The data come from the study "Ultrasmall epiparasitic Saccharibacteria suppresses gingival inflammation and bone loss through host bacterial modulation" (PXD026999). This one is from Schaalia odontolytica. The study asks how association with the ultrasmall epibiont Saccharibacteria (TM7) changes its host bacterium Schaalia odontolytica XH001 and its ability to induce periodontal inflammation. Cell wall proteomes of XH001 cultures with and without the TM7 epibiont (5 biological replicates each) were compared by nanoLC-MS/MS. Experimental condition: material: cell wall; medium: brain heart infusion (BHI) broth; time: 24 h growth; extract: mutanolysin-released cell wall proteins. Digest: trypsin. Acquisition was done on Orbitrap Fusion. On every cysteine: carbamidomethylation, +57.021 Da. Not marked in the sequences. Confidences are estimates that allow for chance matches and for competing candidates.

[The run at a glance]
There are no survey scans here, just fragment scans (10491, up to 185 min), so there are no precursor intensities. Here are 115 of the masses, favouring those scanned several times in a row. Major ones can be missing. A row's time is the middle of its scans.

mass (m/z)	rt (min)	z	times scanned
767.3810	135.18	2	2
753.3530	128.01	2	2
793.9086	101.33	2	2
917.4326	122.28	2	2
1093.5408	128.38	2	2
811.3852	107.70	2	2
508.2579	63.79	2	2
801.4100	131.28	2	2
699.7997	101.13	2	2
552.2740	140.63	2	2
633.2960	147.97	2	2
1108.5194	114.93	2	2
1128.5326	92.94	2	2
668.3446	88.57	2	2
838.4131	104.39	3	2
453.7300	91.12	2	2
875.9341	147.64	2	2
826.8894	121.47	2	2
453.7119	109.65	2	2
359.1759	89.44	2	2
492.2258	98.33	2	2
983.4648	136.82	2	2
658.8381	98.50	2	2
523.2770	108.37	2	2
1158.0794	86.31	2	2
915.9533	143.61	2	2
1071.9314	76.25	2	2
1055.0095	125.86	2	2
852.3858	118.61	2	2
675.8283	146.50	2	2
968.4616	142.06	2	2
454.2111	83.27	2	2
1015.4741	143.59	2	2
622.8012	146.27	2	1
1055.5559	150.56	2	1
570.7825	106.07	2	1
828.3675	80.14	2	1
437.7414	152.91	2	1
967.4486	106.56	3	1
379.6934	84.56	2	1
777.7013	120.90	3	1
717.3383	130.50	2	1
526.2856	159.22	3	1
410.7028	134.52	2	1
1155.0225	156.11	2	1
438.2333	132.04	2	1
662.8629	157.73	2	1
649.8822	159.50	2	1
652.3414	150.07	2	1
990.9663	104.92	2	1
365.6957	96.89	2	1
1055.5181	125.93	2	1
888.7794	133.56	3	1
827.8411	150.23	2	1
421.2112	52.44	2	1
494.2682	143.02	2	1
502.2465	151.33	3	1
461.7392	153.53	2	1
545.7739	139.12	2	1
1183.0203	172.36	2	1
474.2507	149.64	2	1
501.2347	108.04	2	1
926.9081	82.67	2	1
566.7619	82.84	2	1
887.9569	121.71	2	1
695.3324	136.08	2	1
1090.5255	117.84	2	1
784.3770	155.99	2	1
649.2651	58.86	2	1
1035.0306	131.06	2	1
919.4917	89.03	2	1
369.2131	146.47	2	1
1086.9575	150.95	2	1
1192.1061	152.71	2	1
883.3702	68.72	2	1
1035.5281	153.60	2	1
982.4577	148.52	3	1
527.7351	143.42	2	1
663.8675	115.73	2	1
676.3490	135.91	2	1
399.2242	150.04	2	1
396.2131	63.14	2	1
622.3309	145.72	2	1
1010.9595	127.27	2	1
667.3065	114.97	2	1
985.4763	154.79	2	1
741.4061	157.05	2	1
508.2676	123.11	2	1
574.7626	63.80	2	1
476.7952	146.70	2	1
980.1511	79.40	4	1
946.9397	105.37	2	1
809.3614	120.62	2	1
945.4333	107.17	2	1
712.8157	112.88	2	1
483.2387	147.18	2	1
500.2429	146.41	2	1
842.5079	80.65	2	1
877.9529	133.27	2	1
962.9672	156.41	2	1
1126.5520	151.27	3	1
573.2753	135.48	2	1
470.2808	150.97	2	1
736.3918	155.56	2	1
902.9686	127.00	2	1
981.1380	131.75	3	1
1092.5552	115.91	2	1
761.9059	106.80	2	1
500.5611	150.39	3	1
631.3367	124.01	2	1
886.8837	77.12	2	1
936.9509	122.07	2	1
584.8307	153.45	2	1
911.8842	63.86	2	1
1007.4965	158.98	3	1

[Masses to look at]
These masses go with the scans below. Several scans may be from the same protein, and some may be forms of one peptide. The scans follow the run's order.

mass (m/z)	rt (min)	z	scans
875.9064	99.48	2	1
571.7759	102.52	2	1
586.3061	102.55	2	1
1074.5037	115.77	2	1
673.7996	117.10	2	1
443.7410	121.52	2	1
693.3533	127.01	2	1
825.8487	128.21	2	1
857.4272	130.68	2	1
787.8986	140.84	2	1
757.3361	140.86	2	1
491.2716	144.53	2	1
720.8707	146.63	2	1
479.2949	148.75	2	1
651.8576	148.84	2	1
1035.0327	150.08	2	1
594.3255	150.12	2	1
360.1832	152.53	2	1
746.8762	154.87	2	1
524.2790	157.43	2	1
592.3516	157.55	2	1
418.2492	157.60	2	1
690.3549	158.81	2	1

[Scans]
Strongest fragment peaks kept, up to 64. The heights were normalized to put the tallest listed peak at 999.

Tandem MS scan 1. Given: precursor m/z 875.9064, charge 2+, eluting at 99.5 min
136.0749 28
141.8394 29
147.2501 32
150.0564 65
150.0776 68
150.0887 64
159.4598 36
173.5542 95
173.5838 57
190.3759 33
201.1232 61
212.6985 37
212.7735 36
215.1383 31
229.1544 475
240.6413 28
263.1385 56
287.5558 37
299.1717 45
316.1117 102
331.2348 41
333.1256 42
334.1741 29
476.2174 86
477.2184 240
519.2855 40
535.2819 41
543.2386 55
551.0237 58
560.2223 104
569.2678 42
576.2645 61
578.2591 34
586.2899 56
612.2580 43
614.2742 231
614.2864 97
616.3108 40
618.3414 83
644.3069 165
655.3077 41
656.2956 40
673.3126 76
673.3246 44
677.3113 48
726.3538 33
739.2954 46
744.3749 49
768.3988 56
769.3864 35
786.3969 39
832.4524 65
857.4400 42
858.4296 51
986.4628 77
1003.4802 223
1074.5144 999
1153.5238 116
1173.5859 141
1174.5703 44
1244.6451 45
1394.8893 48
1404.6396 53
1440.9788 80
Putative peptide: SSATCAVAQPGADSTATR - moderate
Source protein: Peptidase (APY09_01070, A0A0V8RY68), if the peptide is right
What each peak is: 1074.5144 is y(11) | 1003.4802 is y(10) | 1173.5859 is y(12) | 1404.6396 is y(14) | 299.1717 is VAQ internal | 535.2819 is y(5)

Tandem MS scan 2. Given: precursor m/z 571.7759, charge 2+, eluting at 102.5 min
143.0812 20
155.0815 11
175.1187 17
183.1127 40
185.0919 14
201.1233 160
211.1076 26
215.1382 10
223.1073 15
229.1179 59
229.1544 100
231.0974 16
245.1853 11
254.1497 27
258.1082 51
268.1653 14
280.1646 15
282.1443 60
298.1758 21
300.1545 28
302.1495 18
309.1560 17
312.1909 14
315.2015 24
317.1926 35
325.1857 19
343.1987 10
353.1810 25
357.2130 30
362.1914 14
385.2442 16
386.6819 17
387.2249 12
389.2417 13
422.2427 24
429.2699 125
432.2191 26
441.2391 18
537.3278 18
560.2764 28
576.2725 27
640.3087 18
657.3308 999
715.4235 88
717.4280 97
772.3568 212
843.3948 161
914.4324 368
Putative peptide: EVAADPQDAAR - very strong
Source protein: UDP-N-acetylmuramoyl-tripeptide--D-alanyl-D-alanine ligase (murF, A0A857A8L3)
What each peak is: 657.3308 is y(6) | 914.4324 is y(9) | 772.3568 is y(7) | 843.3948 is y(8) | 201.1233 is a(2) | 282.1443 is b(3)-H2O | 229.1179 is b(2) | 258.1082 is AAD internal | 317.1926 is y(3) | 300.1545 is b(3) | 560.2764 is y(5) | 432.2191 is y(4) | 211.1076 is b(2)-H2O | 353.1810 is b(4)-H2O | 143.0812 is AA internal | 640.3087 is y(6)-NH3 | 386.6819 is y(7) 2+ | 175.1187 is y(1)

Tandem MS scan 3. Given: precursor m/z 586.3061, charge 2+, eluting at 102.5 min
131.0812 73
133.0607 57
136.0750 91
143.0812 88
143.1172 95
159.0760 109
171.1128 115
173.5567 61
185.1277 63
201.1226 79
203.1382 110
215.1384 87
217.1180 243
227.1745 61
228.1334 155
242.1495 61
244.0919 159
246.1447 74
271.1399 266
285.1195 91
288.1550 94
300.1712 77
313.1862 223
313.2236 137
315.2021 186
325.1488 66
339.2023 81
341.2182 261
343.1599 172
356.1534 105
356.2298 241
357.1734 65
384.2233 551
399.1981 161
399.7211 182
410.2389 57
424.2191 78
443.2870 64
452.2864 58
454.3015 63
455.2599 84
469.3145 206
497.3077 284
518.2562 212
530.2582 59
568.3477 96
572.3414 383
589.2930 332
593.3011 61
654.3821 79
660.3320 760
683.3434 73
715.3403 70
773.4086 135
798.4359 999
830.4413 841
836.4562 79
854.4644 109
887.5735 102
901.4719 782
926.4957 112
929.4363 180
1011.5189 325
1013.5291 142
Putative peptide: SASGAPEPTVAGK - weak
Source protein: Peptidase (APY09_01070, A0A0V8RY68), if the peptide is right
What each peak is: 798.4359 is y(8) | 572.3414 is y(6) | 356.2298 is y(4)-H2O | 399.7211 is y(8) 2+ | 1013.5291 is y(11) | 926.4957 is y(10) | 159.0760 is b(2) | 356.1534 is b(5)-H2O | 285.1195 is b(4)-H2O | 131.0812 is a(2)

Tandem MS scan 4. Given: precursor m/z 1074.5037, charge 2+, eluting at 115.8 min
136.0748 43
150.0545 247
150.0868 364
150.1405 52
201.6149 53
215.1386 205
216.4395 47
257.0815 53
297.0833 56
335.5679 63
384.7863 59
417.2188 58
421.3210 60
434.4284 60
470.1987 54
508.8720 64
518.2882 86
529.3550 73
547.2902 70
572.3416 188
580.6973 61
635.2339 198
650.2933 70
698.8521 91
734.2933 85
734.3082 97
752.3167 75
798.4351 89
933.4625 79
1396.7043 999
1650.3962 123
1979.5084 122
Putative peptide: SDDATYVPQSASGAPEPTVAGK - weak
Source protein: Peptidase (APY09_01070, A0A0V8RY68), if the peptide is right
What each peak is: 1396.7043 is y(15) | 635.2339 is b(6)-H2O | 572.3416 is y(6) | 698.8521 is y(15) 2+ | 798.4351 is y(8) | 734.2933 is b(7)-H2O | 752.3167 is b(7) | 136.0748 is imm Y

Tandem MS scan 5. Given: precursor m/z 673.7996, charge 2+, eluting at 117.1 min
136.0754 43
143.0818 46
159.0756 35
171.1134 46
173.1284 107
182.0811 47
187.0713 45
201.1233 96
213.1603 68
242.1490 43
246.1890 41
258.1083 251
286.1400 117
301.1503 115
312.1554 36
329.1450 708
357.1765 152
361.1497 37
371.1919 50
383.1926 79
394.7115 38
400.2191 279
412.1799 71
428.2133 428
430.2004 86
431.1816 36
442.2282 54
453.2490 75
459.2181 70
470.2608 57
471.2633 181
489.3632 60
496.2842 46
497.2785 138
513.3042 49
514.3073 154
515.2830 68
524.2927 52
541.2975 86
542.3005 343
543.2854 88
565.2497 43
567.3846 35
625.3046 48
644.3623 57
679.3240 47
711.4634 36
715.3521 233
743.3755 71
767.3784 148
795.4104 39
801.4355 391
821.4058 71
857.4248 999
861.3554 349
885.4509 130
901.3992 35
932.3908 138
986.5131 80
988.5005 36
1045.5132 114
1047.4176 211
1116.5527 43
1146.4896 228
Putative peptide: TVVDAPESDEER - weak
Source protein: ATP synthase gamma chain (atpG, A0A0V8RSV2), if the peptide is right
What each peak is: 861.3554 is y(7) | 1146.4896 is y(10) | 1047.4176 is y(9) | 932.3908 is y(8) | 173.1284 is a(2) | 201.1233 is b(2) | 431.1816 is y(7) 2+

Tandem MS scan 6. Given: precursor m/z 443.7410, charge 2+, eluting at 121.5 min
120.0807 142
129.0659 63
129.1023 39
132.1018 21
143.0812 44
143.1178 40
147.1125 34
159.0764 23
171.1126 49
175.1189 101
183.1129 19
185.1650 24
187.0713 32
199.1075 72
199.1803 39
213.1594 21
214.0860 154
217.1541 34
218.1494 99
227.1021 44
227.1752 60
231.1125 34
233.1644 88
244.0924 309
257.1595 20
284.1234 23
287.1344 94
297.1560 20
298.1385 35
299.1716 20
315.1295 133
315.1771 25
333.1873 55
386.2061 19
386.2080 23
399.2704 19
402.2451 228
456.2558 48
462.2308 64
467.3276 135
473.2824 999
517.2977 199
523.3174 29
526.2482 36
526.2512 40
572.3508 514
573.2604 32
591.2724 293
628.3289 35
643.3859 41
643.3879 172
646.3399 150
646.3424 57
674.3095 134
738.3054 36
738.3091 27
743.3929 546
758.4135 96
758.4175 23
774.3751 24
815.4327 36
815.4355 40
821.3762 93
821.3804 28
Putative peptide: AGDAVAGAVR - very strong
Source protein: Transcription termination factor Rho (rho, A0A0V8RSS1)
What each peak is: 473.2824 is y(5) | 572.3508 is y(6) | 244.0924 is b(3) | 402.2451 is y(4) | 643.3879 is y(7) | 315.1295 is b(4) | 175.1189 is y(1) | 287.1344 is a(4) | 129.0659 is b(2) | 171.1126 is AV internal | 456.2558 is y(5)-NH3 | 815.4355 is y(9) | 143.1178 is AV-CO internal | 187.0713 is DA internal | 758.4175 is y(8) | 159.0764 is DA-CO internal | 257.1595 is y(2)-NH3 | 299.1716 is AVAG internal

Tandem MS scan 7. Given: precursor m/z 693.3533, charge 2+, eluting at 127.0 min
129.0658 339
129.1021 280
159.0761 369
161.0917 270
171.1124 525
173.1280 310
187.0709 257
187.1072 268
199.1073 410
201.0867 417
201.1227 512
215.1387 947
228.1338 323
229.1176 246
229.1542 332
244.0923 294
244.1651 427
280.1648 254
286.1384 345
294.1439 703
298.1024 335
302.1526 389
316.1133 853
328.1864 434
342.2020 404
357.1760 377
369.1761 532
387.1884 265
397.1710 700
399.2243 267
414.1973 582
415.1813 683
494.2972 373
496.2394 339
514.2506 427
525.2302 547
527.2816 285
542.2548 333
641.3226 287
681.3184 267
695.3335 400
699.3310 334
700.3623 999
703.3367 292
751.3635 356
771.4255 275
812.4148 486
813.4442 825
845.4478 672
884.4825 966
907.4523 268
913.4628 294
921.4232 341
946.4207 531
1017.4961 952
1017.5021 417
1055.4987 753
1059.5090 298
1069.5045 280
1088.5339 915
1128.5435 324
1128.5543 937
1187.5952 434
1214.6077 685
Putative peptide: SAVDEAIEQQAPK - very strong
Source protein: ABC transporter substrate-binding protein (APY09_06035, A0A0V8RSQ9)
What each peak is: 700.3623 is y(6) | 884.4825 is y(8) | 1128.5543 is y(10) | 813.4442 is y(7) | 244.1651 is y(2) | 159.0761 is b(2) | 641.3226 is y(12)-NH3 2+ | 129.1021 is y(1)-H2O

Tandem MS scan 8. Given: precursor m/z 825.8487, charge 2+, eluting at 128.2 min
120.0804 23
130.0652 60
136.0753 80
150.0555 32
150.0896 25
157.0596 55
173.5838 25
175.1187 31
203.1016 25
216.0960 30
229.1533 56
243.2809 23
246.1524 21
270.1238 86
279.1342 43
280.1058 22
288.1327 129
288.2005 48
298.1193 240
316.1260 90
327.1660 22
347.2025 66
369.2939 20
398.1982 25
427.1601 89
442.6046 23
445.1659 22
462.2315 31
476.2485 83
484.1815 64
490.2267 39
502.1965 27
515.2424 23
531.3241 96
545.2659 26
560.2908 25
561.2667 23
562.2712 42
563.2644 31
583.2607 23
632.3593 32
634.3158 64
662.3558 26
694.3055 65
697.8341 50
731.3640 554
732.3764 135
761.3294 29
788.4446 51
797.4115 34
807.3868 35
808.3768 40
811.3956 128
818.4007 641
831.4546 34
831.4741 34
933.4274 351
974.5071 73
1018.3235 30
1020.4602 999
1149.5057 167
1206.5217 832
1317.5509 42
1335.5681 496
Putative peptide: EWEGESDSPSAETAR - very strong
Source protein: ATP synthase gamma chain (atpG, A0A0V8RSV2)
What each peak is: 1020.4602 is y(10) | 1206.5217 is y(12) | 818.4007 is y(8) | 731.3640 is y(7) | 1335.5681 is y(13) | 933.4274 is y(9) | 298.1193 is b(2)-H2O | 1149.5057 is y(11) | 288.1327 is a(2) | 316.1260 is b(2) | 427.1601 is b(3)-H2O | 476.2485 is y(4) | 347.2025 is y(3) | 484.1815 is b(4)-H2O | 634.3158 is y(6) | 1317.5509 is y(13)-H2O | 175.1187 is y(1) | 761.3294 is y(14) 2+ | 502.1965 is b(4) | 445.1659 is b(3) | 246.1524 is y(2)

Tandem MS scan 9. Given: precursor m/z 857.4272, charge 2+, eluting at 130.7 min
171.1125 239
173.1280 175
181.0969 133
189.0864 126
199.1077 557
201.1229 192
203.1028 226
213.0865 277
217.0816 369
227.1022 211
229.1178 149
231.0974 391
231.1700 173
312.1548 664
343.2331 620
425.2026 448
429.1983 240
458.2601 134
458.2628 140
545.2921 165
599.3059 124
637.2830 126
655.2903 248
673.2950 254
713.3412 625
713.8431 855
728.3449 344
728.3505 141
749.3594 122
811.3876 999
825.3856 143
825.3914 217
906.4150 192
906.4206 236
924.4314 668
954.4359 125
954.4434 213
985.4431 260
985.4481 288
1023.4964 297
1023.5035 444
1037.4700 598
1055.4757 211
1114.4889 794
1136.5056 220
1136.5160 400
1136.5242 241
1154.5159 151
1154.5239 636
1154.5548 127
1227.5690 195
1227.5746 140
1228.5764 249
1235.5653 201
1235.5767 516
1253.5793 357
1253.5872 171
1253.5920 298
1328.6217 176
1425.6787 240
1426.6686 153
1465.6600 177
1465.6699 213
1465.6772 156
Putative peptide: TEPTPEPDTSVVETVL - strong
Source protein: Transcription termination factor Rho (rho, A0A0V8RSS1)
What each peak is: 1154.5239 is b(11) | 1235.5767 is b(12)-H2O | 231.0974 is b(2) | 213.0865 is b(2)-H2O | 655.2903 is b(6) | 429.1983 is b(4) | 203.1028 is a(2) | 1136.5056 is b(11)-H2O | 1465.6699 is b(14)-H2O | 231.1700 is y(2) | 1253.5872 is b(12) | 637.2830 is b(6)-H2O

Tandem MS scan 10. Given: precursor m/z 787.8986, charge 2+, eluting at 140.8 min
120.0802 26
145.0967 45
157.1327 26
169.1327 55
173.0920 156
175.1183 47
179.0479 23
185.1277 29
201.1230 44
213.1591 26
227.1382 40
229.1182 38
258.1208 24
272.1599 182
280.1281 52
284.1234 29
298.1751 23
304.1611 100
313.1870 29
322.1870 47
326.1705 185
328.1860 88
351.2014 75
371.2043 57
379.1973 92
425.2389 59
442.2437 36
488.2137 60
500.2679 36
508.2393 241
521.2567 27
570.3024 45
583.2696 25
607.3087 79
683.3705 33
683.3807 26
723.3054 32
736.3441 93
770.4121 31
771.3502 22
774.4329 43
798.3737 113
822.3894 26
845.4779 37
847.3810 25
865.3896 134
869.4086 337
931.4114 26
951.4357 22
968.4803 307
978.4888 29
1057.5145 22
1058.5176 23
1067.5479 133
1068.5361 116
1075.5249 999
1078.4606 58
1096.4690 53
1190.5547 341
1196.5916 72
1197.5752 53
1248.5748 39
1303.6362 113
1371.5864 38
Putative peptide: TAVLDPIESQTDASK - very strong
Source protein: ABC transporter substrate-binding protein (APY09_06035, A0A0V8RSQ9)
What each peak is: 1075.5249 is y(10) | 1190.5547 is y(11) | 326.1705 is LDP internal | 272.1599 is b(3) | 173.0920 is b(2) | 865.3896 is y(8) | 1303.6362 is y(12) | 736.3441 is y(7) | 328.1860 is VLD internal | 425.2389 is VLDP internal | 145.0967 is a(2) | 201.1230 is LD-CO internal | 229.1182 is LD internal | 500.2679 is b(5) | 521.2567 is y(5) | 213.1591 is VL internal | 847.3810 is y(8)-H2O | 1058.5176 is y(10)-H2O isotope | 1057.5145 is y(10)-H2O

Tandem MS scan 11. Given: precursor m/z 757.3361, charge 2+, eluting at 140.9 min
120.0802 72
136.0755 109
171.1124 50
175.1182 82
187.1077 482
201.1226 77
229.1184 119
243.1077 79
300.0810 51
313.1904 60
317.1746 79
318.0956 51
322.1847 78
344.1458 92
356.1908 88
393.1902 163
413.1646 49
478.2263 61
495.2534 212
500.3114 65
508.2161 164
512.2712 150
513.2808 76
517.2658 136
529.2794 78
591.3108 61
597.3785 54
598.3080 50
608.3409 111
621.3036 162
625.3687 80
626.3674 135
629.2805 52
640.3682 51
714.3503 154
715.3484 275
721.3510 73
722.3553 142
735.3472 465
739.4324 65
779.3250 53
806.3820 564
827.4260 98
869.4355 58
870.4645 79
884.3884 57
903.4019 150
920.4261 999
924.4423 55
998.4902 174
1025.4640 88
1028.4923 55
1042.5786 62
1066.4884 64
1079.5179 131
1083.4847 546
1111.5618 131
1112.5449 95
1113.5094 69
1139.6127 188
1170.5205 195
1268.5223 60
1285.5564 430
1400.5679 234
Putative peptide: IDDSYNANLDSMR - very strong
Source protein: UDP-N-acetylmuramoyl-tripeptide--D-alanyl-D-alanine ligase (murF, A0A857A8L3)
What each peak is: 920.4261 is y(8) | 806.3820 is y(7) | 1083.4847 is y(9) | 735.3472 is y(6) | 1285.5564 is y(11) | 1400.5679 is y(12) | 1170.5205 is y(10) | 508.2161 is y(4) | 393.1902 is y(3) | 621.3036 is y(5) | 903.4019 is y(8)-NH3 | 229.1184 is b(2) | 136.0755 is imm Y | 344.1458 is b(3) | 175.1182 is y(1) | 201.1226 is a(2) | 1268.5223 is y(11)-NH3 | 779.3250 is b(7) | 318.0956 is DDS internal | 300.0810 is DDS-H2O internal | 413.1646 is b(4)-H2O

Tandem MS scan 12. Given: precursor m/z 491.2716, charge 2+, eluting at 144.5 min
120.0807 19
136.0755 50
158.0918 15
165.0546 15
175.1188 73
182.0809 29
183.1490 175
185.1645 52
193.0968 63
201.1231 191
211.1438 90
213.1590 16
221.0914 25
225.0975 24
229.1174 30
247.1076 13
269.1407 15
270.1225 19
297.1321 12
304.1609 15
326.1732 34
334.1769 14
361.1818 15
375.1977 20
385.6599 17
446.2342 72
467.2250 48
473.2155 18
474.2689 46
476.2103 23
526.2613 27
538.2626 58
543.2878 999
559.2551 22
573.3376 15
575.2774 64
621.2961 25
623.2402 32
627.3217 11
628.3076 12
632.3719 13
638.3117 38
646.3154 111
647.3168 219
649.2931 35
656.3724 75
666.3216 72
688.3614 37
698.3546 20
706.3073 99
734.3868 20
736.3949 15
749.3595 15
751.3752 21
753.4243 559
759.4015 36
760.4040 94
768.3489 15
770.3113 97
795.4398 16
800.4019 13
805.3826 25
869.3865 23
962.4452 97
Putative peptide: DLPLPAAER - very strong
Source protein: Transcription termination factor Rho (rho, A0A0V8RSS1)
What each peak is: 543.2878 is y(5) | 753.4243 is y(7) | 201.1231 is a(2) | 183.1490 is LP-CO internal | 211.1438 is LP internal | 656.3724 is y(6) | 175.1188 is y(1) | 446.2342 is y(4) | 326.1732 is b(3) | 229.1174 is b(2) | 526.2613 is y(5)-NH3 | 375.1977 is y(3) | 158.0918 is y(1)-NH3 | 304.1609 is y(2) | 736.3949 is y(7)-NH3

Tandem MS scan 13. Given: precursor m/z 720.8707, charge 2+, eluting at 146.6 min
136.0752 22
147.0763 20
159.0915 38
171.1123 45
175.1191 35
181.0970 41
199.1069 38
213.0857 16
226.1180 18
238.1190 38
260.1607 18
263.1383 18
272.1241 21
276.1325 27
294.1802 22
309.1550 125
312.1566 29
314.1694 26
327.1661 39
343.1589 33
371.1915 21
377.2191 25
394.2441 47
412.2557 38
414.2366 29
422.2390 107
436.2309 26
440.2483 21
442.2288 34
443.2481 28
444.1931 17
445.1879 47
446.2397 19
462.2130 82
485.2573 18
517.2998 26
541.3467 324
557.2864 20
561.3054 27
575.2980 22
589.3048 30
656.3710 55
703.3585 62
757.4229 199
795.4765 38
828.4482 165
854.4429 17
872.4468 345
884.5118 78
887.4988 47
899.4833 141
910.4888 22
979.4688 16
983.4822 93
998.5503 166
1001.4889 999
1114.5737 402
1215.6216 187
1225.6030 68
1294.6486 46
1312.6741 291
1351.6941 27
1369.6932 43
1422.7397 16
Putative peptide: AGPTIEDTDGPLVR - very strong
Source protein: Peptidase (APY09_01070, A0A0V8RY68)
What each peak is: 1001.4889 is y(9) | 1114.5737 is y(10) | 872.4468 is y(8) | 541.3467 is y(5) | 1312.6741 is y(12) | 757.4229 is y(7) | 1215.6216 is y(11) | 309.1550 is b(4)-H2O | 422.2390 is b(5)-H2O | 983.4822 is y(9)-H2O | 656.3710 is y(6) | 171.1123 is PT-CO internal | 1369.6932 is y(13) | 181.0970 is PT-H2O internal | 327.1661 is b(4) | 199.1069 is PT internal | 412.2557 is a(5) | 175.1191 is y(1) | 1351.6941 is y(13)-H2O | 440.2483 is b(5) | 226.1180 is b(3) | 854.4429 is y(8)-H2O

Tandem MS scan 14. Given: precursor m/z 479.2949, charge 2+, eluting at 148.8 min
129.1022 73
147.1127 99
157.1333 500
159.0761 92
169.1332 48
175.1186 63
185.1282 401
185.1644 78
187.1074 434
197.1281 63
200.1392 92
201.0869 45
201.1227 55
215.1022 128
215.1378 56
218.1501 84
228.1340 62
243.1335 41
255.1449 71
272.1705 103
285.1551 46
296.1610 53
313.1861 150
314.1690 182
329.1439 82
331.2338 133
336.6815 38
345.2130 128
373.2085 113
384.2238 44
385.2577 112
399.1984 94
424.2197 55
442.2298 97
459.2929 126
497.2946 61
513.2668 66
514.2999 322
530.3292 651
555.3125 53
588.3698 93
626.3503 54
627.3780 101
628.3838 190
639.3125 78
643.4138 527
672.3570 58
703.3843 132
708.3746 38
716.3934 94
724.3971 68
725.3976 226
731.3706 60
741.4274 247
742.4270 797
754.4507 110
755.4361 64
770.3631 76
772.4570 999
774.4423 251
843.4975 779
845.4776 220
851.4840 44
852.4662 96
Putative peptide: LAEIAQIAK as its M+1 isotope - very strong
Source protein: ABC transporter substrate-binding protein (APY09_06035, A0A0V8RSQ9)
What each peak is: 772.4570 is y(7) | 843.4975 is y(8) | 530.3292 is y(5) | 643.4138 is y(6) | 157.1333 is a(2) | 185.1282 is b(2) | 314.1690 is b(3) | 313.1861 is IAQ internal | 331.2338 is y(3) | 459.2929 is y(4) | 754.4507 is y(7)-H2O | 147.1127 is y(1) | 442.2298 is EIAQ internal | 200.1392 is y(2)-H2O | 218.1501 is y(2) | 129.1022 is y(1)-H2O | 755.4361 is y(7)-NH3 | 215.1378 is EI-CO internal | 201.1227 is y(2)-NH3 | 626.3503 is b(6) | 296.1610 is b(3)-H2O | 201.0869 is AE internal | 384.2238 is AQIA internal | 243.1335 is EI internal

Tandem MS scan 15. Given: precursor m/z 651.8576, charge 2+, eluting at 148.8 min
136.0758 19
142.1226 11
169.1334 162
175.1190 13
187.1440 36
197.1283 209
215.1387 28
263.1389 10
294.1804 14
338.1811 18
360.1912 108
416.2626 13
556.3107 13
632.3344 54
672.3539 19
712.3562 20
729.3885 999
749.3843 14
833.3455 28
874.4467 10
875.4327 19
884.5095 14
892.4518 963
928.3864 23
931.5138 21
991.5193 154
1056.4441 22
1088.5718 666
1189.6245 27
Putative peptide: LTPVYPSEQLR - very strong
Source protein: Transcription termination factor Rho (rho, A0A0V8RSS1)
What each peak is: 729.3885 is y(6) | 892.4518 is y(7) | 1088.5718 is y(9) | 197.1283 is b(2)-H2O | 991.5193 is y(8) | 360.1912 is PVY internal | 632.3344 is y(5) | 187.1440 is a(2) | 215.1387 is b(2) | 1189.6245 is y(10) | 712.3562 is y(6)-NH3 | 875.4327 is y(7)-NH3 | 136.0758 is imm Y | 294.1804 is b(3)-H2O | 175.1190 is y(1) | 416.2626 is y(3) | 556.3107 is b(5)-H2O | 263.1389 is VY internal | 874.4467 is y(7)-H2O

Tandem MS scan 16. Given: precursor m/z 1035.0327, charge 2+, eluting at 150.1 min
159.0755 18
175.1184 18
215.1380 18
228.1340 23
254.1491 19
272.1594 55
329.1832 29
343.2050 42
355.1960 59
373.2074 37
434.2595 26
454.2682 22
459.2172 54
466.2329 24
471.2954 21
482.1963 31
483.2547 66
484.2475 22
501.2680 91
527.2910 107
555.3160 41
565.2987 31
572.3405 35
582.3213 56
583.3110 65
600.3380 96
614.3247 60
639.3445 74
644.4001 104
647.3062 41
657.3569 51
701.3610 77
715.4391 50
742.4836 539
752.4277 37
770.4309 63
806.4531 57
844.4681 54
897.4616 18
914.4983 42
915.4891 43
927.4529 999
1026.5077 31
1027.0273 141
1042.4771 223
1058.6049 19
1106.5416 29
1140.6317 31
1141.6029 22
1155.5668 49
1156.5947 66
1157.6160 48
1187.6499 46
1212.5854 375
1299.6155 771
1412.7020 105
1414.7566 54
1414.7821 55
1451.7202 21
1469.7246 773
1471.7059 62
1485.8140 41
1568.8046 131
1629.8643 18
Putative peptide: TGLTQVGISGLDPESSPSPAR - very strong
Source protein: ABC transporter substrate-binding protein (APY09_06035, A0A0V8RSQ9)
What each peak is: 927.4529 is y(9) | 1469.7246 is y(15) | 1299.6155 is y(13) | 1212.5854 is y(12) | 1042.4771 is y(10) | 1568.8046 is y(16) | 527.2910 is y(5) | 1412.7020 is y(14) | 600.3380 is b(6) | 501.2680 is b(5) | 701.3610 is y(7) | 639.3445 is b(7)-H2O | 483.2547 is b(5)-H2O | 583.3110 is b(6)-NH3 | 770.4309 is b(8) | 614.3247 is y(6) | 355.1960 is b(4)-H2O | 582.3213 is b(6)-H2O | 272.1594 is b(3) | 657.3569 is b(7) | 1155.5668 is y(11) | 343.2050 is y(3) | 914.4983 is b(10) | 752.4277 is b(8)-H2O | 373.2074 is b(4) | 572.3405 is a(6) | 1026.5077 is prec-NH3 2+ | 329.1832 is TQV internal | 228.1340 is QV internal | 484.2475 is b(5)-NH3 | 1451.7202 is y(15)-H2O | 254.1491 is b(3)-H2O | 175.1184 is y(1) | 215.1380 is LT internal | 159.0755 is b(2) | 897.4616 is b(10)-NH3

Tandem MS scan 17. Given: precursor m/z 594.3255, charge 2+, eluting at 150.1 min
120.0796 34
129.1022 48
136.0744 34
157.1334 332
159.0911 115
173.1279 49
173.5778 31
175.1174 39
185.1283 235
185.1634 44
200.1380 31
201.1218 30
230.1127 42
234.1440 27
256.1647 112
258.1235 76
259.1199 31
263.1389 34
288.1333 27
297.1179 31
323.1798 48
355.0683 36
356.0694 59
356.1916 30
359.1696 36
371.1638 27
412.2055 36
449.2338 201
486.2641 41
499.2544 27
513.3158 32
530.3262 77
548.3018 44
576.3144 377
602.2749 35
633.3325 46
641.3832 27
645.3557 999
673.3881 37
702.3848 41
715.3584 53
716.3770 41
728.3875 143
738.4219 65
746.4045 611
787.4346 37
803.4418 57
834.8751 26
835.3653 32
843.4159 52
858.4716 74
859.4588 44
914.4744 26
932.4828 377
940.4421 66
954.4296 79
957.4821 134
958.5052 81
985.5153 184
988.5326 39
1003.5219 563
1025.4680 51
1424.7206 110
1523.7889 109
Putative peptide: AIAWTPVSQSK - very strong
Source protein: Peptidase (APY09_01070, A0A0V8RY68)
What each peak is: 645.3557 is y(6) | 746.4045 is y(7) | 1003.5219 is y(9) | 932.4828 is y(8) | 157.1334 is a(2) | 185.1283 is b(2) | 449.2338 is y(4) | 985.5153 is y(9)-H2O | 728.3875 is y(7)-H2O | 159.0911 is imm W | 256.1647 is b(3) | 258.1235 is AW internal | 129.1022 is y(1)-H2O | 323.1798 is y(6) 2+ | 548.3018 is y(5) | 359.1696 is AWT internal | 234.1440 is y(2) | 288.1333 is WT internal | 914.4744 is y(8)-H2O

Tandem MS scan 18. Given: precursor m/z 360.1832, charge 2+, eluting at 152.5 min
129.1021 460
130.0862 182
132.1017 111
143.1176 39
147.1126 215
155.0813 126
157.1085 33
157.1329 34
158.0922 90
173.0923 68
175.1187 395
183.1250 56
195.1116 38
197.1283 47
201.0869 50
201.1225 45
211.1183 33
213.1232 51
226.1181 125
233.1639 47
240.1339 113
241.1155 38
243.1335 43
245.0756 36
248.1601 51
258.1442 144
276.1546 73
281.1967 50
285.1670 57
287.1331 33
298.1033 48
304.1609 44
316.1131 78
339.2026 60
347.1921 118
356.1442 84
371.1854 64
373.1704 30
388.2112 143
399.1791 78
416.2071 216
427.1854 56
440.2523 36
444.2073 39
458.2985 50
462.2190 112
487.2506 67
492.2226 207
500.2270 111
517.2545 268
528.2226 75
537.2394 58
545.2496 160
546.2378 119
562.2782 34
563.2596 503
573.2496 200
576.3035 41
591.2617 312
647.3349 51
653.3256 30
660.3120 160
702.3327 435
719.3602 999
Putative peptide: none found

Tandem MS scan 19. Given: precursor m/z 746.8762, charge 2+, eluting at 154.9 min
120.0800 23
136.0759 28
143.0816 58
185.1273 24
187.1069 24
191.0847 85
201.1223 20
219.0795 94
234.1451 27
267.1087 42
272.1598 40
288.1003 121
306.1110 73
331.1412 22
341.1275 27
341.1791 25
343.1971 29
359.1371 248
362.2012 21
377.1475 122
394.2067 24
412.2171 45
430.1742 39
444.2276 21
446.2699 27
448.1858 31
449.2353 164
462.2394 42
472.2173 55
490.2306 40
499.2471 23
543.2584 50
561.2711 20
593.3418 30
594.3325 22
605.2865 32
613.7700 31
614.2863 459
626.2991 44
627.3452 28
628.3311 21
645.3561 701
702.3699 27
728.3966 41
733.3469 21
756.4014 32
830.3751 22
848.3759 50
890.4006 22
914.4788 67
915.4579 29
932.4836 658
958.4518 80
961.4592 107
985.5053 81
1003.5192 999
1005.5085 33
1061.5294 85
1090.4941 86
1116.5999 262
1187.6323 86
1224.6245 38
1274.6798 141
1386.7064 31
Compared with scan 17, the neutral mass is about 305.10 Da heavier. The peaks in common include that scan's y(2), y(4), y(6), y(8) and y(9). Shifted by that mass: scan 17's b(2) to 490.2306 (b(5) here), b(3) to 561.2711 (b(6) here).
Putative peptide: SMSAIAWTPVSQSK - very strong
Source protein: Peptidase (APY09_01070, A0A0V8RY68)
What each peak is: 1003.5192 is y(9) | 645.3561 is y(6) | 932.4836 is y(8) | 1116.5999 is y(10) | 359.1371 is b(4)-H2O | 449.2353 is y(4) | 1274.6798 is y(12) | 377.1475 is b(4) | 288.1003 is b(3)-H2O | 219.0795 is b(2) | 1187.6323 is y(11) | 191.0847 is a(2) | 985.5053 is y(9)-H2O | 306.1110 is b(3) | 914.4788 is y(8)-H2O | 472.2173 is b(5)-H2O | 543.2584 is b(6)-H2O | 412.2171 is PVSQ internal | 462.2394 is a(5) | 728.3966 is y(7)-H2O | 490.2306 is b(5) | 272.1598 is SAI internal | 915.4579 is y(8)-NH3 | 343.1971 is SAIA internal | 627.3452 is y(6)-H2O | 234.1451 is y(2) | 187.1069 is VS internal | 185.1273 is AI internal | 499.2471 is PVSQS internal | 830.3751 is b(8)-H2O | 594.3325 is y(11) 2+ | 628.3311 is y(6)-NH3 | 362.2012 is y(3) | 561.2711 is b(6)

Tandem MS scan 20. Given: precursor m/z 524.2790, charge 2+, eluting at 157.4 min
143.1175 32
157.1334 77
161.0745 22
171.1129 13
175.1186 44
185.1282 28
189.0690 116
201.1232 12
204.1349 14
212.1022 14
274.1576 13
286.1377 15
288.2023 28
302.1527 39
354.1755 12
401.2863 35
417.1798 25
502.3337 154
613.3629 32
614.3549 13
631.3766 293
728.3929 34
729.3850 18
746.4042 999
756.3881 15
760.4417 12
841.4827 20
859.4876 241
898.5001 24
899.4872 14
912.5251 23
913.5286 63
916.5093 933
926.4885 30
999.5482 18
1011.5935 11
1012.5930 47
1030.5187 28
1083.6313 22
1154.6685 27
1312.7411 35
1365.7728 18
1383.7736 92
Putative peptide: MGIDETILR - very strong
Source protein: Small ribosomal subunit protein bS6 (rpsF, A0A0V8S049)
What each peak is: 746.4042 is y(6) | 916.5093 is y(8) | 631.3766 is y(5) | 859.4876 is y(7) | 502.3337 is y(4) | 189.0690 is b(2) | 175.1186 is y(1) | 302.1527 is b(3) | 401.2863 is y(3) | 728.3929 is y(6)-H2O | 143.1175 is GI-CO internal | 613.3629 is y(5)-H2O | 288.2023 is y(2) | 417.1798 is b(4) | 898.5001 is y(8)-H2O | 161.0745 is a(2) | 841.4827 is y(7)-H2O | 286.1377 is GID internal | 899.4872 is y(8)-NH3 | 171.1129 is GI internal | 274.1576 is a(3) | 614.3549 is y(5)-NH3

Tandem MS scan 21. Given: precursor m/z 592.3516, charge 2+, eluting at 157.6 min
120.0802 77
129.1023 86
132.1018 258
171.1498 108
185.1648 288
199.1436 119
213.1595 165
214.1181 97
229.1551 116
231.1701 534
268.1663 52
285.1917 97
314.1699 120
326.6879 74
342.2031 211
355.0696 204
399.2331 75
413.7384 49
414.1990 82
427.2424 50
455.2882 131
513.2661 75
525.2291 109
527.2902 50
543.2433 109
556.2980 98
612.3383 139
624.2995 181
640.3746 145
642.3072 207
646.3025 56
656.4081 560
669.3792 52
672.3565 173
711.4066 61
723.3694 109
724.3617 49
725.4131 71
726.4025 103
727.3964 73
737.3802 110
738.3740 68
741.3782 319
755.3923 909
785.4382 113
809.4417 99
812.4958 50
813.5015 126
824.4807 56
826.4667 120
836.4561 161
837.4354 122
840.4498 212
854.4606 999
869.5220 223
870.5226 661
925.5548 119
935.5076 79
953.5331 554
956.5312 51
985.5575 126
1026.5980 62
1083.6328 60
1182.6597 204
Putative peptide: LVELGQDVVVL - very strong
Source protein: Transcription termination factor Rho (rho, A0A0V8RSS1)
What each peak is: 854.4606 is b(8) | 755.3923 is b(7) | 953.5331 is b(9) | 231.1701 is y(2) | 185.1648 is a(2) | 132.1018 is y(1) | 342.2031 is b(3) | 213.1595 is b(2) | 836.4561 is b(8)-H2O | 455.2882 is b(4) | 837.4354 is b(8)-NH3 | 826.4667 is a(8) | 314.1699 is DVV internal | 199.1436 is VV internal | 737.3802 is b(7)-H2O | 171.1498 is VV-CO internal | 414.1990 is LGQD internal | 727.3964 is a(7) | 711.4066 is y(7)-H2O | 824.4807 is y(8)-H2O

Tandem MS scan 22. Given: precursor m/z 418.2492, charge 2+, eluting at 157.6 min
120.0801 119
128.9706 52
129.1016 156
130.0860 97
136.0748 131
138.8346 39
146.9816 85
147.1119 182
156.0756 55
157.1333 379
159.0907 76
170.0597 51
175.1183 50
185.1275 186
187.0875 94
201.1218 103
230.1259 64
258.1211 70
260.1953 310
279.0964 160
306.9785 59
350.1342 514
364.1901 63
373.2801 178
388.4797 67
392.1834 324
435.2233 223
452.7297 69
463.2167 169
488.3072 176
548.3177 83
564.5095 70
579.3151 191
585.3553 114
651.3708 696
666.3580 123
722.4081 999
Putative peptide: LAYDILK - very strong
Source protein: Small ribosomal subunit protein bS6 (rpsF, A0A0V8S049)
What each peak is: 722.4081 is y(6) | 651.3708 is y(5) | 350.1342 is AYD internal | 157.1333 is a(2) | 392.1834 is YDI internal | 260.1953 is y(2) | 435.2233 is a(4) | 185.1275 is b(2) | 147.1119 is y(1) | 373.2801 is y(3) | 488.3072 is y(4) | 463.2167 is b(4) | 279.0964 is YD internal | 129.1016 is y(1)-H2O | 136.0748 is imm Y | 130.0860 is y(1)-NH3

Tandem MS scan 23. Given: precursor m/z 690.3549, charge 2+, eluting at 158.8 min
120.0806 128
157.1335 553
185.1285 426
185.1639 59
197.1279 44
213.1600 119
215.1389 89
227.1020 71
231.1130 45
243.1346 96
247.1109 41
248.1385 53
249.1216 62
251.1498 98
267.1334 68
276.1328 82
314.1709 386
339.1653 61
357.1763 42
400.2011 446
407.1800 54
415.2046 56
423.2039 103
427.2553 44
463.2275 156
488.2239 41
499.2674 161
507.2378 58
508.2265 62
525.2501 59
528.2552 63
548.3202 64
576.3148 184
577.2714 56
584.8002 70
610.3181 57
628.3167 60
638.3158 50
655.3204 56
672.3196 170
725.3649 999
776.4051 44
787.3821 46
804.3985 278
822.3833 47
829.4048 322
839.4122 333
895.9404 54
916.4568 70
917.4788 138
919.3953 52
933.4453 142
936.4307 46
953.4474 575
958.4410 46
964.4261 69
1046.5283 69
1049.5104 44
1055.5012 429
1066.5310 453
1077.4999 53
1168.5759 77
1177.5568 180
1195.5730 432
Putative peptide: AIELNNPEVHLM - very strong
Source protein: Transcription termination factor Rho (rho, A0A0V8RSS1)
What each peak is: 725.3649 is y(6) | 953.4474 is y(8) | 157.1335 is a(2) | 1066.5310 is y(9) | 400.2011 is y(3) | 1195.5730 is y(10) | 185.1285 is b(2) | 314.1709 is b(3) | 839.4122 is y(7) | 576.3148 is PEVHL internal | 1177.5568 is y(10)-H2O | 499.2674 is y(4) | 463.2275 is PEVH internal | 251.1498 is HL internal | 243.1346 is IE internal | 215.1389 is IE-CO internal | 227.1020 is PE internal | 339.1653 is ELN-H2O internal | 628.3167 is y(5) | 525.2501 is y(9)-NH3 2+ | 638.3158 is b(6)-NH3 | 822.3833 is y(7)-NH3 | 936.4307 is y(8)-NH3 | 427.2553 is b(4) | 1049.5104 is y(9)-NH3 | 357.1763 is ELN internal

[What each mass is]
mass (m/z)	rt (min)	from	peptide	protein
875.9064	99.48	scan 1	SSATCAVAQPGADSTATR (uncertain)	Peptidase (A0A0V8RY68), if the peptide is right
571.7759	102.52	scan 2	EVAADPQDAAR	murF
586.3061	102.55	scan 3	SASGAPEPTVAGK (uncertain)	Peptidase (A0A0V8RY68), if the peptide is right
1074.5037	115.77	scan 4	SDDATYVPQSASGAPEPTVAGK (uncertain)	Peptidase (A0A0V8RY68), if the peptide is right
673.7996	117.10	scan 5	TVVDAPESDEER (only a guess)	atpG, if the peptide is right
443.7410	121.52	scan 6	AGDAVAGAVR	rho
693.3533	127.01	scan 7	SAVDEAIEQQAPK	ABC transporter substrate-binding protein (A0A0V8RSQ9)
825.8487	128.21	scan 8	EWEGESDSPSAETAR	atpG
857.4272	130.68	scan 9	TEPTPEPDTSVVETVL	rho
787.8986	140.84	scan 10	TAVLDPIESQTDASK	ABC transporter substrate-binding protein (A0A0V8RSQ9)
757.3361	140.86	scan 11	IDDSYNANLDSMR	murF
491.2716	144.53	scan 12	DLPLPAAER	rho
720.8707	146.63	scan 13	AGPTIEDTDGPLVR	Peptidase (A0A0V8RY68)
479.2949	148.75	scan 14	LAEIAQIAK as its M+1 isotope	ABC transporter substrate-binding protein (A0A0V8RSQ9)
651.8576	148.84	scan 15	LTPVYPSEQLR	rho
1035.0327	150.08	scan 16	TGLTQVGISGLDPESSPSPAR	ABC transporter substrate-binding protein (A0A0V8RSQ9)
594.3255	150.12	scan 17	AIAWTPVSQSK	Peptidase (A0A0V8RY68)
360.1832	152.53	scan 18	no label	-
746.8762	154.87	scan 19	SMSAIAWTPVSQSK	Peptidase (A0A0V8RY68)
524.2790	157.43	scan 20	MGIDETILR	rpsF
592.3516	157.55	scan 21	LVELGQDVVVL	rho
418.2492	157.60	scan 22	LAYDILK	rpsF
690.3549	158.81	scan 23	AIELNNPEVHLM	rho

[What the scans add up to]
- Scans 2 and 11: 2 peptides of UDP-N-acetylmuramoyl-tripeptide--D-alanyl-D-alanine ligase (murF, A0A857A8L3). These scans cover residues 338-350 and 419-429 of its 465 residues.
- Scans 6, 9, 12, 15, 21 and 23: 6 peptides of Transcription termination factor Rho (rho, A0A0V8RSS1). These scans cover residues 157-181, 288-297, 335-345, 390-401 and 449-459 of its 619 residues.
- Scans 7, 10, 14 and 16: 4 peptides of ABC transporter substrate-binding protein (APY09_06035, A0A0V8RSQ9). These scans cover residues 100-112, 254-283 and 312-326 of its 346 residues.
- Scans 13, 17 and 19: 3 peptides of Peptidase (APY09_01070, A0A0V8RY68). These scans cover residues 27-40 and 96-109 of its 482 residues. Scans 1, 3 and 4 may belong here too.
- Scans 20 and 22: 2 peptides of Small ribosomal subunit protein bS6 (rpsF, A0A0V8S049). These scans cover residues 48-54 and 79-87 of its 96 residues.